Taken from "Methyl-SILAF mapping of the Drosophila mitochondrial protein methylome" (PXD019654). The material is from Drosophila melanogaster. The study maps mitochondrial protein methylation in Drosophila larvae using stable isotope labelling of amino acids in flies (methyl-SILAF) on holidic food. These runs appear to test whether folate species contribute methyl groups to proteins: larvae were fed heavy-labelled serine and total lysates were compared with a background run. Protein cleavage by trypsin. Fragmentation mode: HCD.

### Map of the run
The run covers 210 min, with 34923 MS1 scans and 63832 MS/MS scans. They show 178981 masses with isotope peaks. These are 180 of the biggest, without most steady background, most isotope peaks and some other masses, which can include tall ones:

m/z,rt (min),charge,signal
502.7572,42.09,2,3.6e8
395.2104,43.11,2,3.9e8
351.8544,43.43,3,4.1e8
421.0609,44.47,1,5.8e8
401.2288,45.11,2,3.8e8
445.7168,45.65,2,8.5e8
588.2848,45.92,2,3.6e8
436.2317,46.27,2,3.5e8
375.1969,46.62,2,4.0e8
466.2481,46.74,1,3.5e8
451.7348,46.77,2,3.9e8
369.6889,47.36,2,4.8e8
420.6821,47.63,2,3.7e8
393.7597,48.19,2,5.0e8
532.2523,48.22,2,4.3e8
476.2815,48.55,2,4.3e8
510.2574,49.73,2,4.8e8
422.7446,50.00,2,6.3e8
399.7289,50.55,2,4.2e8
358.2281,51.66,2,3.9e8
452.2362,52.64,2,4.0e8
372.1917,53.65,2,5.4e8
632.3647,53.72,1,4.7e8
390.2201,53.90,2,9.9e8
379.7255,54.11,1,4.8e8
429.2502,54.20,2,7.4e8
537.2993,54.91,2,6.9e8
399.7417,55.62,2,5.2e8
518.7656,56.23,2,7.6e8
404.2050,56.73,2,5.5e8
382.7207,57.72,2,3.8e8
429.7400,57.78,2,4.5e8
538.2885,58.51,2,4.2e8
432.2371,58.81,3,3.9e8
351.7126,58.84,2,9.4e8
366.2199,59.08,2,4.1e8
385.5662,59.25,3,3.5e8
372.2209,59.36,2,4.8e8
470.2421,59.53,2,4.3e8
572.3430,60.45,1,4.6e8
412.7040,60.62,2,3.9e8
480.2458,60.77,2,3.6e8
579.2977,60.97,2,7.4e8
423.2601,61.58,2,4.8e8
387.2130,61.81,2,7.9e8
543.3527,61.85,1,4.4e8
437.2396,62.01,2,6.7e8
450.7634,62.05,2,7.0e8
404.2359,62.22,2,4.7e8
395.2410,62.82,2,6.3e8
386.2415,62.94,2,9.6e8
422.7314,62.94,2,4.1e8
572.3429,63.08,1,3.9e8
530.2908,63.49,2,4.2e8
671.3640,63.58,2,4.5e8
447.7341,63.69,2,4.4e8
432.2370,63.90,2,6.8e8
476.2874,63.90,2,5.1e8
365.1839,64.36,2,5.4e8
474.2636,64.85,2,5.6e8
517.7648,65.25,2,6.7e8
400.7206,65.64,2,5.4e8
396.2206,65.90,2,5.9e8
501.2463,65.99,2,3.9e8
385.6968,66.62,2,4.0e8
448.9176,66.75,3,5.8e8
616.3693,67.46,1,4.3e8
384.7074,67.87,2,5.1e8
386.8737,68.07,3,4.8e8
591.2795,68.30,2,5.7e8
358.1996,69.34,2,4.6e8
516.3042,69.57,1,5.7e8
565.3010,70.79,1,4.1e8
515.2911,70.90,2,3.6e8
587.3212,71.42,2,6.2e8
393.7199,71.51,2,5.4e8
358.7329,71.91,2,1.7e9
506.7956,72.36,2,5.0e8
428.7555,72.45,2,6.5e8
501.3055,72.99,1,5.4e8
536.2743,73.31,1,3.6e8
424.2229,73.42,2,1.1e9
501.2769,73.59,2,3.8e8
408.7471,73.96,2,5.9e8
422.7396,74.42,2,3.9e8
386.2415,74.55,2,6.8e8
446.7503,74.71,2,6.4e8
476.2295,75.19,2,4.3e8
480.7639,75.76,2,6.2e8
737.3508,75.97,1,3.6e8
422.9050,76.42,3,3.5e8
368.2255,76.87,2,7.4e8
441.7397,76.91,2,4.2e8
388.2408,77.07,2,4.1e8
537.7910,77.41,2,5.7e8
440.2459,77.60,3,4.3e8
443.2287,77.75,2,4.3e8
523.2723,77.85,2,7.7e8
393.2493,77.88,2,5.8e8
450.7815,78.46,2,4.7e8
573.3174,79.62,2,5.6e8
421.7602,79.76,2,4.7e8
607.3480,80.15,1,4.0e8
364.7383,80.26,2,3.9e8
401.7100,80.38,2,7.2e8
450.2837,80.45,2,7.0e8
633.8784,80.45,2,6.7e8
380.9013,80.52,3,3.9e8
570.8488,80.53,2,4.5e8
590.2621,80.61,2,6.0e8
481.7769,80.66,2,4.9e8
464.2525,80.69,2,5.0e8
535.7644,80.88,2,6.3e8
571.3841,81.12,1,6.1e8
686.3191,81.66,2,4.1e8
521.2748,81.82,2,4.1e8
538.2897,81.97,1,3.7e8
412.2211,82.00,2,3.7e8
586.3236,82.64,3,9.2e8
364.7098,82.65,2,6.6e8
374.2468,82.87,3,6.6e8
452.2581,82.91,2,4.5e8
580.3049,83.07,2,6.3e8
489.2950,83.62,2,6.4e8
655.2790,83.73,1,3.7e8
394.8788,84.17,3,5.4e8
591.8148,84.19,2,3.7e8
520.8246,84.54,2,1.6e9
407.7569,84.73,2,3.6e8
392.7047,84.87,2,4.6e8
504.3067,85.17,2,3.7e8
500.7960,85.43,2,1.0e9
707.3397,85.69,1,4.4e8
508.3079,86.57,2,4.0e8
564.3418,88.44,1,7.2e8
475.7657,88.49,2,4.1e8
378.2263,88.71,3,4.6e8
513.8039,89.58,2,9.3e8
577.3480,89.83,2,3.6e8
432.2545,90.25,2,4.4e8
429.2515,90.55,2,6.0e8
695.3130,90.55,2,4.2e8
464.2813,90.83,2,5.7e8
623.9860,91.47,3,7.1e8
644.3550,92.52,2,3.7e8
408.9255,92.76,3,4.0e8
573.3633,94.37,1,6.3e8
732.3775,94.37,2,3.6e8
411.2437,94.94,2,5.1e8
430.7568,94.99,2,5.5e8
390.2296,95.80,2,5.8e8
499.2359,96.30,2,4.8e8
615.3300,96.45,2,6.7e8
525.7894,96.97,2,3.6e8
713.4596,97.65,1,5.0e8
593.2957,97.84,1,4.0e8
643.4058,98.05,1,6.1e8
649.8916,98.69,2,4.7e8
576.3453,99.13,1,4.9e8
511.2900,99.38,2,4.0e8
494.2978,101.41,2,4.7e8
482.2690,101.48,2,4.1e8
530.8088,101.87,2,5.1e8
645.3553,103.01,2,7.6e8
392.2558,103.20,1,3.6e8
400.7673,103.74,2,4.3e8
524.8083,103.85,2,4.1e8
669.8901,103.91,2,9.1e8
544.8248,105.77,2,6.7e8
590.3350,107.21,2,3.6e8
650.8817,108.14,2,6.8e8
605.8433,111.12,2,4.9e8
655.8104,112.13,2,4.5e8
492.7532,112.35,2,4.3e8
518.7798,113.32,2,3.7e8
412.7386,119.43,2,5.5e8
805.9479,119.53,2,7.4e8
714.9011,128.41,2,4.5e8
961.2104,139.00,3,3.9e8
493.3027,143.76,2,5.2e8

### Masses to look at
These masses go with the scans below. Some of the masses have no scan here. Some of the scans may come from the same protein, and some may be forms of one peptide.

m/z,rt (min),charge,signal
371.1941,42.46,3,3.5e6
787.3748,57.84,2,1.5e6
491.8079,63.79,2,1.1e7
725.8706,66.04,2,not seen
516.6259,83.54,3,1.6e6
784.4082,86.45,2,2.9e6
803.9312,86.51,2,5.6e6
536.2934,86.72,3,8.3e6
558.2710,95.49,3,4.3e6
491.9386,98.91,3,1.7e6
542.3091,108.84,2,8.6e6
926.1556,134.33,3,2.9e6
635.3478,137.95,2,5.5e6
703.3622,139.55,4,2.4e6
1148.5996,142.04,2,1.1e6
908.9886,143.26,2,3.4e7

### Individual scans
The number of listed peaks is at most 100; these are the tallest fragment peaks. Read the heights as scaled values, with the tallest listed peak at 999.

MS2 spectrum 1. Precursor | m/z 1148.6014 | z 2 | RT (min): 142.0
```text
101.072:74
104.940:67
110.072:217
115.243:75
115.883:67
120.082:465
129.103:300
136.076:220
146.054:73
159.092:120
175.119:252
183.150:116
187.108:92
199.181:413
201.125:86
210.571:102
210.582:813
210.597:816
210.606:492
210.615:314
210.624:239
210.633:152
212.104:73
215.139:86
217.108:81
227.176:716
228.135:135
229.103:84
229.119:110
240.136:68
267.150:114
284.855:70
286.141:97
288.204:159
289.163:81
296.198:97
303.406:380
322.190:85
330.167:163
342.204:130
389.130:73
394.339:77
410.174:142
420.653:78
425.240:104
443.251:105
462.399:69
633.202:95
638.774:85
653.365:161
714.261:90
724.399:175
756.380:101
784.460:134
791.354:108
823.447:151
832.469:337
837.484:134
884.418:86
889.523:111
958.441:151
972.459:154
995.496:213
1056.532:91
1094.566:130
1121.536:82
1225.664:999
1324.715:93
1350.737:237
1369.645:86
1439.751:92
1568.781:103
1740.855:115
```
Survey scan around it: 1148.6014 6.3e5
Suggested sequence: ILIDTGDEDVPQYIAHLGDVL
Confidence: 90%
Protein: Beta-lactamase-like protein 2 homolog (CG12375, Q9VLS9)
Peak identities:
mz,ion
653.365,y6
724.399,y7 +A
837.484,y8 +I
1225.664,y11 +PQY
1324.715,y12 +V
1439.751,y13 +D
1568.781,y14 +E
1740.855,y16 +GD
227.176,b2 +IL
972.459,b9
199.181,a2
286.141,internal LGD
322.190,internal IAH
330.167,internal IDT
342.204,internal LID
389.130,internal DTGD
443.251,internal LIDT
101.072,Imm-Q
110.072,Imm-H
136.076,Imm-Y

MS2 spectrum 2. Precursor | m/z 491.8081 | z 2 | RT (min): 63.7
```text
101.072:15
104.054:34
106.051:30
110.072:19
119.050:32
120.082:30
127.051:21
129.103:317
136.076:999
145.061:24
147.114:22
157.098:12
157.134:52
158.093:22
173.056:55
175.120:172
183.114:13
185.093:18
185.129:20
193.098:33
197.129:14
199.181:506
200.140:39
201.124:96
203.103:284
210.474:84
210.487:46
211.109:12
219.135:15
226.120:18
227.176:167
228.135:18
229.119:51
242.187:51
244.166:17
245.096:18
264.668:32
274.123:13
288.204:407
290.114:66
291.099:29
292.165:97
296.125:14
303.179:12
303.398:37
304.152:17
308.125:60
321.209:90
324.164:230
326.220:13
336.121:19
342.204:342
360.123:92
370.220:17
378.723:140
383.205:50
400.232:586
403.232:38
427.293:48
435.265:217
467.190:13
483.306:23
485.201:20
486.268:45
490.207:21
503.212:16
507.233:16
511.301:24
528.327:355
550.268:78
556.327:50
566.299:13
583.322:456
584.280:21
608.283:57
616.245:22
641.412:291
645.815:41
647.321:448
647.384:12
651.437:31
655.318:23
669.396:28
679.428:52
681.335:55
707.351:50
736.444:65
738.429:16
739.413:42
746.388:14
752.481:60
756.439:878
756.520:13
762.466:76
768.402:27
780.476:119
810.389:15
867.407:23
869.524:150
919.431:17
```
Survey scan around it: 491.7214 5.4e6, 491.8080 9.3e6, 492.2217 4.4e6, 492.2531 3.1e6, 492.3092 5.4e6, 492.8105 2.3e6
Suggested sequence: ILDIKPQR
Confidence: 99%
Protein: Beta-lactamase-like protein 2 homolog (CG12375, Q9VLS9)
Peak identities:
mz,ion
175.120,y1 +R
303.179,y2 +Q
400.232,y3 +P
528.327,y4 +K
264.668,y4 2+
641.412,y5 +I
321.209,y5 2+
756.439,y6 +D
378.723,y6 2+
869.524,y7 +L
435.265,y7 2+
227.176,b2 +IL
342.204,b3 +D
158.093,y1-NH3
383.205,y3-NH3
511.301,y4-NH3
738.429,y6-H2O
739.413,y6-NH3
199.181,a2
201.124,internal LD-CO
226.120,internal PQ
229.119,internal LD
242.187,internal IK
101.072,Imm-Q

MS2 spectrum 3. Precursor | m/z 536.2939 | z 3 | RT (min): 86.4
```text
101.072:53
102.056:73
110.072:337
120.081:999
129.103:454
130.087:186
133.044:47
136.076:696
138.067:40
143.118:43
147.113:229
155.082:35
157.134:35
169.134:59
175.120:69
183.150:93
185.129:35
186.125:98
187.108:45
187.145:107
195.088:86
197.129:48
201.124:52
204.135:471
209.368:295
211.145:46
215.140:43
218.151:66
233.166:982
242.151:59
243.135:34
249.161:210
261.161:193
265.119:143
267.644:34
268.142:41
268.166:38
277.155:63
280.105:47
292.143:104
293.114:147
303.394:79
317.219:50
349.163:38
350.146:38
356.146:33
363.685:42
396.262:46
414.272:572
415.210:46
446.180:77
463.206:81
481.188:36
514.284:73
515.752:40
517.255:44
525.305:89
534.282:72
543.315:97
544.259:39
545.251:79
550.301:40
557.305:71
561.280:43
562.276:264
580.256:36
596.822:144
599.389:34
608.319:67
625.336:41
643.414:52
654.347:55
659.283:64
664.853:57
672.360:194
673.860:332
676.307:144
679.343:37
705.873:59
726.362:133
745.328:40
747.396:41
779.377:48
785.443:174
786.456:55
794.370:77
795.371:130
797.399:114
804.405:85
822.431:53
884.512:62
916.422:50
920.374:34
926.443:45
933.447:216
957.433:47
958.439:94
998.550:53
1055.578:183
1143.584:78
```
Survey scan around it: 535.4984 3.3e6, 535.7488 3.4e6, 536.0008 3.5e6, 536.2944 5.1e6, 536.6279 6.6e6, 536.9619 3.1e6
Suggested sequence: IFPGHGNVIEEPIGK
Confidence: 99%
Protein: Beta-lactamase-like protein 2 homolog (CG12375, Q9VLS9)
Peak identities:
mz,ion
147.113,y1 +K
204.135,y2 +G
317.219,y3 +I
414.272,y4 +P
543.315,y5 +E
672.360,y6 +E
785.443,y7 +I
884.512,y8 +V
998.550,y9 +N
1055.578,y10 +G
596.822,y11 2+ +H
625.336,y12 2+ +G
673.860,y13 2+ +P
747.396,y14 2+ +F
261.161,b2 +IF
822.431,b8
129.103,y1-H2O
130.087,y1-NH3
186.125,y2-H2O
187.108,y2-NH3
396.262,y4-H2O
525.305,y5-H2O
654.347,y6-H2O
664.853,y13-H2O 2+
534.282,b5-H2O
267.644,b5-H2O 2+
233.166,a2
155.082,internal PG
183.150,internal PI-CO
195.088,internal GH
211.145,internal PI
215.140,internal IE-CO
243.135,internal IE
268.166,internal PIG
292.143,internal PGH
349.163,internal PGHG
356.146,internal EEP
463.206,internal PGHGN
562.276,internal PGHGNV
102.056,Imm-E
110.072,Imm-H
120.081,Imm-F

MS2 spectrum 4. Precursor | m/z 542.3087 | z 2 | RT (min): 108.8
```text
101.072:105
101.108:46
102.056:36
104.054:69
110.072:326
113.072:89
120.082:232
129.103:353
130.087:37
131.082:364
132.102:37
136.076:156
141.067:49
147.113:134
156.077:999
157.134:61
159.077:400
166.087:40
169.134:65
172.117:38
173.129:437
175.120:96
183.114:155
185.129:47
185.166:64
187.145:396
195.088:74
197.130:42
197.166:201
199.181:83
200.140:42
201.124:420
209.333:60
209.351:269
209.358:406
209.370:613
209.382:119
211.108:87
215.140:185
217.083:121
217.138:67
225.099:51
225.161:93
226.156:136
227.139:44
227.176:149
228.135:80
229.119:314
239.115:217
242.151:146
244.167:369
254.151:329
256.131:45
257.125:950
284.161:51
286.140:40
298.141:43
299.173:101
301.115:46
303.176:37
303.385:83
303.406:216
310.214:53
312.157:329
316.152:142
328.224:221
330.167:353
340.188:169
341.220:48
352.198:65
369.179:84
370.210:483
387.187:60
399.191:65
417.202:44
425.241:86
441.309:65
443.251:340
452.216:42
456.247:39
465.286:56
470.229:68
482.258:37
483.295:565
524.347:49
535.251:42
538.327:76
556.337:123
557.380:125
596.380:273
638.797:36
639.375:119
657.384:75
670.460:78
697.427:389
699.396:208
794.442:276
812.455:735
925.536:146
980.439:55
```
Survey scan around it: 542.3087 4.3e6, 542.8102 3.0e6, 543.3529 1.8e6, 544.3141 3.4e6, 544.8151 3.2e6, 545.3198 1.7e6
Suggested sequence: ASIDTILLTH
Confidence: 99%
Protein: Beta-lactamase-like protein 2 homolog (CG12375, Q9VLS9)
Peak identities:
mz,ion
156.077,y1 +H
257.125,y2 +T
370.210,y3 +L
483.295,y4 +L
596.380,y5 +I
697.427,y6 +T
812.455,y7 +D
925.536,y8 +I
159.077,b2 +AS
387.187,b4 +ID
239.115,y2-H2O
352.198,y3-H2O
465.286,y4-H2O
794.442,y7-H2O
141.067,b2-H2O
254.151,b3-H2O
369.179,b4-H2O
470.229,b5-H2O
131.082,a2
244.167,a3
173.129,internal SI-CO
183.114,internal SI-H2O
187.145,internal TI-CO
197.130,internal TI-H2O
199.181,internal IL-CO
201.124,internal SI
215.140,internal TI
217.083,internal DT
227.176,internal IL
229.119,internal ID
298.141,internal SID-H2O
310.214,internal TIL-H2O
312.157,internal IDT-H2O
316.152,internal SID
328.224,internal TIL
330.167,internal IDT
417.202,internal SIDT
441.309,internal TILL
443.251,internal IDTI
110.072,Imm-H

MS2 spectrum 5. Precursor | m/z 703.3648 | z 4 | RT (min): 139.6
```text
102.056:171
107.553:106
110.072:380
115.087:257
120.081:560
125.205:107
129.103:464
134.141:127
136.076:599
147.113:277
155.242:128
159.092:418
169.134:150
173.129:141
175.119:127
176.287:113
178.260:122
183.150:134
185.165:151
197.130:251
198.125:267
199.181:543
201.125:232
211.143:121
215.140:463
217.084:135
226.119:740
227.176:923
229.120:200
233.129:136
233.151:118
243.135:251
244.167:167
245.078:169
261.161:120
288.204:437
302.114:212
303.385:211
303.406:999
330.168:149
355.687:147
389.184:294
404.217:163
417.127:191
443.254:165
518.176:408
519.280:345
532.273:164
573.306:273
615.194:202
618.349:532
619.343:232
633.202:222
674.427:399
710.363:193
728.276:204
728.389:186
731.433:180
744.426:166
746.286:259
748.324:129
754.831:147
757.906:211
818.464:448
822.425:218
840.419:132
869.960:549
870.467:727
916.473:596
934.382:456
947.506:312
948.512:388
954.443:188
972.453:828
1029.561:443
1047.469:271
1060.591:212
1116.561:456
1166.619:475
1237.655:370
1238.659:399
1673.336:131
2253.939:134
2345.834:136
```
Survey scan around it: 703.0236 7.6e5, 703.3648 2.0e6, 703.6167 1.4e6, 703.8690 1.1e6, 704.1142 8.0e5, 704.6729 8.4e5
Suggested sequence: ILIDTGDEDVPQYIAHLGDVLQQEK via the M+1 peak
Confidence: 99%
Protein: Beta-lactamase-like protein 2 homolog (CG12375, Q9VLS9)
Peak identities:
mz,ion
147.113,y1 +K
404.217,y3 +QE
532.273,y4 +Q
744.426,y6 +VL
916.473,y8 +GD
1029.561,y9 +L
1166.619,y10 +H
1237.655,y11 +A
869.960,y15 2+
227.176,b2 +IL
728.389,b7
972.453,b9 +ED
129.103,y1-H2O
954.443,b9-H2O
199.181,a2
330.168,internal IDT
389.184,internal PQY
417.127,internal GDED
443.254,internal LIDT
573.306,internal PQYIA
710.363,internal PQYIAH
102.056,Imm-E
110.072,Imm-H
136.076,Imm-Y
870.467,y15 2+ isotope
1238.659,y11 isotope

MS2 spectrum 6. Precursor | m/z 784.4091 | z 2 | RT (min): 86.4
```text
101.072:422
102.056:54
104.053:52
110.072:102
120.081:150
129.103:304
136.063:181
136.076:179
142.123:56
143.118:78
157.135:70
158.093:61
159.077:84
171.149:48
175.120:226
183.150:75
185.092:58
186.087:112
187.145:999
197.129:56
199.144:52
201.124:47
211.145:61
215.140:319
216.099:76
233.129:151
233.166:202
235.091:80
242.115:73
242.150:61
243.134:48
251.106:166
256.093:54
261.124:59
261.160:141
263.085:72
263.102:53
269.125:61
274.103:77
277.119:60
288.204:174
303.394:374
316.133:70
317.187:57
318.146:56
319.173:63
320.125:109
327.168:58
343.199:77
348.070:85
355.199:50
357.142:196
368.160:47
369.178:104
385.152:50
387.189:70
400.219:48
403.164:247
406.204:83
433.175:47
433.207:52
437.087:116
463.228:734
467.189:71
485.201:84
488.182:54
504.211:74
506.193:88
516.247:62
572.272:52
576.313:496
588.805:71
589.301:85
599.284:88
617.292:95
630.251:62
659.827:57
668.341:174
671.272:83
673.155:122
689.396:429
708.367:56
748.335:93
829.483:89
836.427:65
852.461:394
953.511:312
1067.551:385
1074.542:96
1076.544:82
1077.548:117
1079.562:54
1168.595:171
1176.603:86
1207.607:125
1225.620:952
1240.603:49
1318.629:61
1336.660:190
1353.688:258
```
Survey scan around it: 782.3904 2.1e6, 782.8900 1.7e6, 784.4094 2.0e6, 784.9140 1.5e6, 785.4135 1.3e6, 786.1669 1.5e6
Suggested sequence: TLQGTNTYLLGSGSR
Confidence: 99%
Protein: Beta-lactamase-like protein 2 homolog (CG12375, Q9VLS9)
Peak identities:
mz,ion
175.120,y1 +R
319.173,y3 +GS
406.204,y4 +S
463.228,y5 +G
576.313,y6 +L
689.396,y7 +L
852.461,y8 +Y
953.511,y9 +T
1067.551,y10 +N
1168.595,y11 +T
1225.620,y12 +G
1353.688,y13 +Q
215.140,b2 +TL
343.199,b3 +Q
400.219,b4 +G
158.093,y1-NH3
1207.607,y12-H2O
1336.660,y13-NH3
668.341,y13-H2O 2+
197.129,b2-H2O
187.145,a2
159.077,internal GT
186.087,internal QG
216.099,internal TN
242.150,internal LQ
101.072,Imm-Q
136.076,Imm-Y

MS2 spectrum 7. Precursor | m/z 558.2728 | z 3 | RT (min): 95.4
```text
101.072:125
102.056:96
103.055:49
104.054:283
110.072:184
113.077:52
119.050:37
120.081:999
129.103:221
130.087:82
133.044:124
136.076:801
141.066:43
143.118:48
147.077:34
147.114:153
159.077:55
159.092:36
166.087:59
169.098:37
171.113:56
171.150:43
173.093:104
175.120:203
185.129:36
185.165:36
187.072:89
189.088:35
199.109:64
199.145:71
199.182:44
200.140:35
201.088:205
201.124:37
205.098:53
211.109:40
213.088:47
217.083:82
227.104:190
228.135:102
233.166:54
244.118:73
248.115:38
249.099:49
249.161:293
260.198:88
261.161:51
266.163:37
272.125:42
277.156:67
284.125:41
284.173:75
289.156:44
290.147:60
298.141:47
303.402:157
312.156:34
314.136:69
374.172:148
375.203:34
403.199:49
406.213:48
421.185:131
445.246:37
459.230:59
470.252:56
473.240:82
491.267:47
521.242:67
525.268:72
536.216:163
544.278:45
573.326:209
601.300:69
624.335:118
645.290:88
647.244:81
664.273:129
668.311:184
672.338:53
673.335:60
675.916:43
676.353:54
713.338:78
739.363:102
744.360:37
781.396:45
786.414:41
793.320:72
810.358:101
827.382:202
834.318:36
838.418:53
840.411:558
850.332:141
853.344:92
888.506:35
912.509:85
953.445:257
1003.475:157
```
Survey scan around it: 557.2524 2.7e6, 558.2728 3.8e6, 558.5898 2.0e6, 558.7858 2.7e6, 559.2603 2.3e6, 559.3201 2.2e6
Suggested sequence: TDAPDVC(cam)PEIPTDIK via the M+2 peak
Confidence: 70%
Protein: Beta-lactamase-like protein 2 homolog (CG12375, Q9VLS9), if the peptide is right
Peak identities:
mz,ion
147.114,y1 +K
260.198,y2 +I
573.326,y5 +PTD
912.509,y8 +PEI
217.083,b2 +TD
129.103,y1-H2O
130.087,y1-NH3
189.088,a2
102.056,Imm-E
133.044,Imm-C(cam)

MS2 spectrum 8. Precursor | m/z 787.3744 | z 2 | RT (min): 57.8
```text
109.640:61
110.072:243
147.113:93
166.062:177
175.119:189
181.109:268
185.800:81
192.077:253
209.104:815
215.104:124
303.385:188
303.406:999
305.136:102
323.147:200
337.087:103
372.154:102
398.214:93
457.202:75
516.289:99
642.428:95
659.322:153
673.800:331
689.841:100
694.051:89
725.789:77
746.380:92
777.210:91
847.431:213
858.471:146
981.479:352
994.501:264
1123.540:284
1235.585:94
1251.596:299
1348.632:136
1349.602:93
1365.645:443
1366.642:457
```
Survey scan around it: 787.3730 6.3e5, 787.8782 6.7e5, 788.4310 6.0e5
Suggested sequence: AHNQEFTTEGANVR
Confidence: 99%
Protein: Beta-lactamase-like protein 2 homolog (CG12375, Q9VLS9)
Peak identities:
mz,ion
175.119,y1 +R
516.289,y5
746.380,y7 +TE
847.431,y8 +T
994.501,y9 +F
1123.540,y10 +E
1251.596,y11 +Q
1365.645,y12 +N
209.104,b2 +AH
323.147,b3 +N
305.136,b3-H2O
181.109,a2
372.154,internal NQE
110.072,Imm-H
1366.642,y12 isotope

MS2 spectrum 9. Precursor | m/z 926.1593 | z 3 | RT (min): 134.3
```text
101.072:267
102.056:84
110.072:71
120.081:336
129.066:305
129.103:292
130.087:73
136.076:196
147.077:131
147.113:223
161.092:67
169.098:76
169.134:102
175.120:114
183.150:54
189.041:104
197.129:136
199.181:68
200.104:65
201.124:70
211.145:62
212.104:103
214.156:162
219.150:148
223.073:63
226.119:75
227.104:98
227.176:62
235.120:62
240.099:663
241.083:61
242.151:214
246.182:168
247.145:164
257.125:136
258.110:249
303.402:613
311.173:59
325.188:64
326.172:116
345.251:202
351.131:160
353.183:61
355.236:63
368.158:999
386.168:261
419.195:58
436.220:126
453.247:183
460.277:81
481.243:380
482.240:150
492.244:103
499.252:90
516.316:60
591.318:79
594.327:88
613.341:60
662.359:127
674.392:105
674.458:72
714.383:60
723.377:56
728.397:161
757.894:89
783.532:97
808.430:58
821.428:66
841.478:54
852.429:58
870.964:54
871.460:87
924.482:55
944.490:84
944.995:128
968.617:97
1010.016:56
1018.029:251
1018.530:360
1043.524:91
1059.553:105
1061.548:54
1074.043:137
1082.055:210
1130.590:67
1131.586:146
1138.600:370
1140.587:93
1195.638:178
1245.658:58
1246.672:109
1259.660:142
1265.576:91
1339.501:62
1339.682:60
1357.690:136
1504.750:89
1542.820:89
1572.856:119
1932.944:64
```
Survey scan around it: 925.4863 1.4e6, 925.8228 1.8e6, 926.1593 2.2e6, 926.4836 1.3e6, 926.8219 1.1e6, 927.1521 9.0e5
Suggested sequence: EQQILQFFVQRPNENLQAMDVVK via the M+2 peak
Confidence: 98%
Protein: Beta-lactamase-like protein 2 homolog (CG12375, Q9VLS9)
Peak identities:
mz,ion
147.113,y1 +K
246.182,y2 +V
345.251,y3 +V
460.277,y4 +D
591.318,y5 +M
662.359,y6 +A
1357.690,y12
821.428,y14 2+ +QR
870.964,y15 2+ +V
944.490,y16 2+ +F
1018.029,y17 2+ +F
1082.055,y18 2+ +Q
1138.600,y19 2+ +L
258.110,b2 +EQ
386.168,b3 +Q
499.252,b4 +I
129.103,y1-H2O
130.087,y1-NH3
1339.682,y12-H2O
240.099,b2-H2O
241.083,b2-NH3
368.158,b3-H2O
481.243,b4-H2O
594.327,b5-H2O
723.377,b6-NH3
102.056,a1
355.236,internal QIL
101.072,Imm-Q
120.081,Imm-F
871.460,y15 2+ isotope
944.995,y16 2+ isotope
1018.530,y17 2+ isotope

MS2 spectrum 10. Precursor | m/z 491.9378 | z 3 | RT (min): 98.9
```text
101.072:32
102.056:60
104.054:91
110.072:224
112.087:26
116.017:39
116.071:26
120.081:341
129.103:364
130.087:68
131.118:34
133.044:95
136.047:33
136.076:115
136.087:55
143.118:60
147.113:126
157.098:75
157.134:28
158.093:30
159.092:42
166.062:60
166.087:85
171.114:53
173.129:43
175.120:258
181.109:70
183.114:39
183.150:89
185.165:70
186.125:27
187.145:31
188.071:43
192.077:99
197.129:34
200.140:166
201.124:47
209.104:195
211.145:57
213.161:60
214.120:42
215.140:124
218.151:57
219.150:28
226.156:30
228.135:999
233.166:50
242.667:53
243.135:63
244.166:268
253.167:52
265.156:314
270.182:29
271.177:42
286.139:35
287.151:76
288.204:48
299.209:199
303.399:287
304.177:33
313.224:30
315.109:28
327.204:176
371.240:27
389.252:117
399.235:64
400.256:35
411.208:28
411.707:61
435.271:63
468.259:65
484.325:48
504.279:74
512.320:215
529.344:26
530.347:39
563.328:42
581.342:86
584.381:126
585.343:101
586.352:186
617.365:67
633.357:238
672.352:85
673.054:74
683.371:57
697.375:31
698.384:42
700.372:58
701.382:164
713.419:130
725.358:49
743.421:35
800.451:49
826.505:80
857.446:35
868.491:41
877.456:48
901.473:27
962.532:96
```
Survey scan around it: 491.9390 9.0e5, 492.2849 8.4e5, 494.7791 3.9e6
Suggested sequence: AHFRPTFLDTLR
Confidence: 99%
Protein: GTP-binding protein 10 homolog (CG10628, Q9I7M2)
Peak identities:
mz,ion
175.120,y1 +R
288.204,y2 +L
389.252,y3 +T
504.279,y4 +D
617.365,y5 +L
962.532,y8 +PTF
633.357,y10 2+ +FR
468.259,y11 3+ +H
209.104,b2 +AH
857.446,b7
158.093,y1-NH3
271.177,y2-NH3
371.240,y3-H2O
186.125,y3-H2O 2+
181.109,a2
110.072,Imm-H
112.087,Imm-R-NH3
120.081,Imm-F

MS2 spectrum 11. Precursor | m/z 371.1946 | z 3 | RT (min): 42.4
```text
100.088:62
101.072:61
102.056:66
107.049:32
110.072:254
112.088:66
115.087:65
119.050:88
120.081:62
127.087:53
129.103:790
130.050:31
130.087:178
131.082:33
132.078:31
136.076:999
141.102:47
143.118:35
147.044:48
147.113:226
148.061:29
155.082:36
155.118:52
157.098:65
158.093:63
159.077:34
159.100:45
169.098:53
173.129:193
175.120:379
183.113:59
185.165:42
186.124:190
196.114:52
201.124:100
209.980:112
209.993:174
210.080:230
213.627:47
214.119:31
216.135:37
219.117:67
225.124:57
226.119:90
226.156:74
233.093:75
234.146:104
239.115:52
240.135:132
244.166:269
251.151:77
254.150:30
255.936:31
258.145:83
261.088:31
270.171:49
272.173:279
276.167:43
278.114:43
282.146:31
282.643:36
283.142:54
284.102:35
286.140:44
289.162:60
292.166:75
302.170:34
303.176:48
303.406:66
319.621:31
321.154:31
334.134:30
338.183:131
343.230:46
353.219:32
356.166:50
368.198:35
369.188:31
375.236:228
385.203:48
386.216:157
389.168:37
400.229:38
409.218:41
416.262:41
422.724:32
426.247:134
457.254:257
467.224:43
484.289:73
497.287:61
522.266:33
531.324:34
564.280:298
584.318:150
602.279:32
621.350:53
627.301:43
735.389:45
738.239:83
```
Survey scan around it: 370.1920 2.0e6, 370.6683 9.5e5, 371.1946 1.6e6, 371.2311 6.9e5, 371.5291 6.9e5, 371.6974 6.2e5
Suggested sequence: YNVNHHLSK
Confidence: 95%
Protein: Beta-lactamase-like protein 2 homolog (CG12375, Q9VLS9)
Peak identities:
mz,ion
147.113,y1 +K
234.146,y2 +S
484.289,y4 +HL
621.350,y5 +H
735.389,y6 +N
368.198,y6 2+
278.114,b2 +YN
129.103,y1-H2O
130.087,y1-NH3
216.135,y2-H2O
302.170,y5-H2O 2+
409.218,y7-NH3 2+
261.088,b2-NH3
338.183,internal HLS
389.168,internal NHH
110.072,Imm-H
136.076,Imm-Y

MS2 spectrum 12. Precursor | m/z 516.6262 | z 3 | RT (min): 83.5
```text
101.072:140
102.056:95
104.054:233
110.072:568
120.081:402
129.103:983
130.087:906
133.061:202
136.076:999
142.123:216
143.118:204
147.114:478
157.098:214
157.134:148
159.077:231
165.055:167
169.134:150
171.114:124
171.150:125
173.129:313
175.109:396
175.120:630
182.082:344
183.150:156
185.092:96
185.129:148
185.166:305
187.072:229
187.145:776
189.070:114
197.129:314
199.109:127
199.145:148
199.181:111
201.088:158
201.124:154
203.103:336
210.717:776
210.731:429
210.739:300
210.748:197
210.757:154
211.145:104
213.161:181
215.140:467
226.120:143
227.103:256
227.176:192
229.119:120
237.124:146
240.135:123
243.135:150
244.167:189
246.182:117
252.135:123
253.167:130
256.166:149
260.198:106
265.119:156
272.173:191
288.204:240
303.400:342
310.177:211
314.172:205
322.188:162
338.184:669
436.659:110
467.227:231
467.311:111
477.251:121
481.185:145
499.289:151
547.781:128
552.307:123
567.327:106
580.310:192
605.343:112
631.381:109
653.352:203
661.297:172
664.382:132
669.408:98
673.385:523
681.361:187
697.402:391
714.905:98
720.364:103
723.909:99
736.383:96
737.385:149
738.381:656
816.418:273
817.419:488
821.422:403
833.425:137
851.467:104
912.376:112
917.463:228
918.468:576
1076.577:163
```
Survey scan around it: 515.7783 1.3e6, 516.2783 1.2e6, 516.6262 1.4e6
Suggested sequence: TTIRPQIGTIEYR
Confidence: 99%
Protein: GTP-binding protein 10 homolog (CG10628, Q9I7M2)
Peak identities:
mz,ion
175.120,y1 +R
338.184,y2 +Y
467.227,y3 +E
580.310,y4 +I
681.361,y5 +T
738.381,y6 +G
851.467,y7 +I
1076.577,y9 +PQ
673.385,y11 2+ +IR
723.909,y12 2+ +T
203.103,b2 +TT
697.402,b6
720.364,y6-H2O
664.382,y11-H2O 2+
714.905,y12-H2O 2+
185.092,b2-H2O
175.109,a2
669.408,a6
101.072,Imm-Q
102.056,Imm-E
136.076,Imm-Y

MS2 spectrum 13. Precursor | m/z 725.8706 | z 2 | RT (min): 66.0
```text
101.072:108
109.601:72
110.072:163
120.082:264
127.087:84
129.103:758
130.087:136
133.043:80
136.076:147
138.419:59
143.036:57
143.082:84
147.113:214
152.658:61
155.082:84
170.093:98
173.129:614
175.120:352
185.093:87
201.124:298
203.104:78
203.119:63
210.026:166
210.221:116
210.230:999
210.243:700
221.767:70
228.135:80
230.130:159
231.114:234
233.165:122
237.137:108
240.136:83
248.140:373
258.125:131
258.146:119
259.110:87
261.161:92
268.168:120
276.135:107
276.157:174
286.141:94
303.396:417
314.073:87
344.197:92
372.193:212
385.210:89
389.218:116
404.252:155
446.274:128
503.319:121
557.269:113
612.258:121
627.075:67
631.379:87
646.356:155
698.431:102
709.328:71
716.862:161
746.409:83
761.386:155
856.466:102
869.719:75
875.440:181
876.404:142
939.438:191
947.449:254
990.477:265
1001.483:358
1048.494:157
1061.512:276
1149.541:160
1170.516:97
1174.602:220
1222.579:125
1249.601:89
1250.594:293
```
Suggested sequence: QFLADEDQVKEK via the M+1 peak
Confidence: 99%
Protein: GTP-binding protein 10 homolog (CG10628, Q9I7M2)
Peak identities:
mz,ion
147.113,y1 +K
276.157,y2 +E
404.252,y3 +K
503.319,y4 +V
631.379,y5 +Q
746.409,y6 +D
875.440,y7 +E
990.477,y8 +D
1061.512,y9 +A
1174.602,y10 +L
276.135,b2 +QF
389.218,b3 +L
129.103,y1-H2O
130.087,y1-NH3
258.146,y2-H2O
258.125,b2-H2O
259.110,b2-NH3
372.193,b3-NH3
557.269,b5-H2O
101.072,a1
248.140,a2
716.862,parent-NH3 2+
120.082,Imm-F

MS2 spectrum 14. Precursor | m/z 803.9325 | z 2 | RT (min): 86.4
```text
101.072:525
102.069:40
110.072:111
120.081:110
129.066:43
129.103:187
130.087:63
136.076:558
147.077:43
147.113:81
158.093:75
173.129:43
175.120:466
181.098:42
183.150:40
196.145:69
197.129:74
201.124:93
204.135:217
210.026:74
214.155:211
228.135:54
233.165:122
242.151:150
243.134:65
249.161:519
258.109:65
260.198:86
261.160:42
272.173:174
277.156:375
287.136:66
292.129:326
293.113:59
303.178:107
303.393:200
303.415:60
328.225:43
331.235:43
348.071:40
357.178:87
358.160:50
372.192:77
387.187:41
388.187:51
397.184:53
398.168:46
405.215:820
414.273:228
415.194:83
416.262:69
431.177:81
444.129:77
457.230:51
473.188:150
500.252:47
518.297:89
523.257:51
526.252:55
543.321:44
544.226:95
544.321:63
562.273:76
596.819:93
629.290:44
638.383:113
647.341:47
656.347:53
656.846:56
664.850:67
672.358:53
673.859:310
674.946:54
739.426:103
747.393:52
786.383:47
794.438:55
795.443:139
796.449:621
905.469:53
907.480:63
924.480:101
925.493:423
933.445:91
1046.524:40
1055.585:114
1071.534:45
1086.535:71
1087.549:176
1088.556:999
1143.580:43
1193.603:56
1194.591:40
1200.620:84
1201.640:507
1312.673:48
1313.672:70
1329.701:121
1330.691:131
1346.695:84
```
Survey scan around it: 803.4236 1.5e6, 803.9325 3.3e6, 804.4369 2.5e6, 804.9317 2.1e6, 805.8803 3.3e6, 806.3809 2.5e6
Same neutral mass as scan 3, at another charge and at about the same time. The peaks in common include scan 3's y2, y4, y5, y6, y10, y11 2+, y13 2+ and y14 2+.
Suggested sequence: IFPGHGNVIEEPIGK
Confidence: 90%
Protein: Beta-lactamase-like protein 2 homolog (CG12375, Q9VLS9)
Peak identities:
mz,ion
147.113,y1 +K
204.135,y2 +G
414.273,y4 +PI
543.321,y5 +E
672.358,y6 +E
1055.585,y10
596.819,y11 2+ +H
673.859,y13 2+ +PG
747.393,y14 2+ +F
261.160,b2 +IF
1193.603,b11
129.103,y1-H2O
130.087,y1-NH3
664.850,y13-H2O 2+
233.165,a2
110.072,Imm-H
120.081,Imm-F

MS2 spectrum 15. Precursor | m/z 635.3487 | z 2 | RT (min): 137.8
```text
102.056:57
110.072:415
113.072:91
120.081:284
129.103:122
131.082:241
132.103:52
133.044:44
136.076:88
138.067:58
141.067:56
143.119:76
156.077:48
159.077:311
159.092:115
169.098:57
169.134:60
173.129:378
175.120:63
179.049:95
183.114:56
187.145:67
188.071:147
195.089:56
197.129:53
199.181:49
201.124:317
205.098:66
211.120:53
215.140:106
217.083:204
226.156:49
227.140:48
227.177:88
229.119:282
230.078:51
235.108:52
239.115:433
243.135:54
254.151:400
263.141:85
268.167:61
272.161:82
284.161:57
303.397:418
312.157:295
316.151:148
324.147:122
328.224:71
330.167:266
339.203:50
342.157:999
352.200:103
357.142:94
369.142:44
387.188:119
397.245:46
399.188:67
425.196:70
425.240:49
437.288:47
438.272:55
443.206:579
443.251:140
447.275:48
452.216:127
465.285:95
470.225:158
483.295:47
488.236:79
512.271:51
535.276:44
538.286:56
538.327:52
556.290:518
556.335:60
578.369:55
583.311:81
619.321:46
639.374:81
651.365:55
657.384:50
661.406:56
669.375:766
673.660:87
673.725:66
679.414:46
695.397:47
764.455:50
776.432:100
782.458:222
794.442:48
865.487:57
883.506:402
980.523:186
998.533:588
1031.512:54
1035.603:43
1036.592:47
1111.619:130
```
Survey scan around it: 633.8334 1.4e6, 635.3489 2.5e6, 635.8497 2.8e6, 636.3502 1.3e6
Against scan 4, this peptide measures about 186.08 Da heavier. Recurring here: scan 4's b2 and b4. Moved by the same mass: scan 4's y1 to 342.157 (y2 here), y2 to 443.206 (y3 here), y3 to 556.290 (y4 here), y4 to 669.375 (y5 here), y5 to 782.458 (y6 here).
Suggested sequence: ASIDTILLTHW
Confidence: 99%
Protein: Beta-lactamase-like protein 2 homolog (CG12375, Q9VLS9)
Peak identities:
mz,ion
205.098,y1 +W
342.157,y2 +H
443.206,y3 +T
556.290,y4 +L
669.375,y5 +L
782.458,y6 +I
883.506,y7 +T
998.533,y8 +D
1111.619,y9 +I
159.077,b2 +AS
272.161,b3 +I
387.188,b4 +D
488.236,b5 +T
324.147,y2-H2O
425.196,y3-H2O
651.365,y5-H2O
980.523,y8-H2O
141.067,b2-H2O
254.151,b3-H2O
470.225,b5-H2O
583.311,b6-H2O
131.082,a2
173.129,internal SI-CO
183.114,internal SI-H2O
187.145,internal TI-CO
197.129,internal TI-H2O
199.181,internal IL-CO
201.124,internal SI
211.120,internal TH-CO
215.140,internal TI
217.083,internal DT
227.177,internal IL
229.119,internal ID
239.115,internal TH
312.157,internal IDT-H2O
316.151,internal SID
328.224,internal TIL
330.167,internal IDT
352.200,internal LTH
443.251,internal IDTI
465.285,internal LLTH
110.072,Imm-H
159.092,Imm-W

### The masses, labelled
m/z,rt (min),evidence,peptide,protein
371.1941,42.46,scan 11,YNVNHHLSK,CG12375
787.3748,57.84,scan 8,AHNQEFTTEGANVR,CG12375
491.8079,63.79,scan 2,ILDIKPQR,CG12375
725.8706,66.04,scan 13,QFLADEDQVKEK via the M+1 peak,CG10628
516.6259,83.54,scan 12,TTIRPQIGTIEYR,CG10628
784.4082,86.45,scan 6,TLQGTNTYLLGSGSR,CG12375
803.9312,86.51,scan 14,IFPGHGNVIEEPIGK,CG12375
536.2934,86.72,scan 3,IFPGHGNVIEEPIGK,CG12375
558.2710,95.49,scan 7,TDAPDVC(cam)PEIPTDIK via the M+2 peak (uncertain),"CG12375, if the peptide is right"
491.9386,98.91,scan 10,AHFRPTFLDTLR,CG10628
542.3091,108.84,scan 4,ASIDTILLTH,CG12375
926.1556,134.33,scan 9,EQQILQFFVQRPNENLQAMDVVK via the M+2 peak,CG12375
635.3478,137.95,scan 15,ASIDTILLTHW,CG12375
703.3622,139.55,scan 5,ILIDTGDEDVPQYIAHLGDVLQQEK via the M+1 peak,CG12375
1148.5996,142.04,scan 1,ILIDTGDEDVPQYIAHLGDVL,CG12375
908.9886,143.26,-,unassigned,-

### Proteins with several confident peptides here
- Scans 1, 2, 3, 4, 5, 6, 8, 9, 11, 14 and 15: 10 peptides of Beta-lactamase-like protein 2 homolog (CG12375, Q9VLS9). These scans cover residues 26-40, 42-77, 125-138, 186-208, 220-242 and 258-266 of its 292 residues. Scan 7 may belong here too.
- Scans 10, 12 and 13: 3 peptides of GTP-binding protein 10 homolog (CG10628, Q9I7M2). These scans cover residues 18-29, 190-202 and 359-370 of its 383 residues.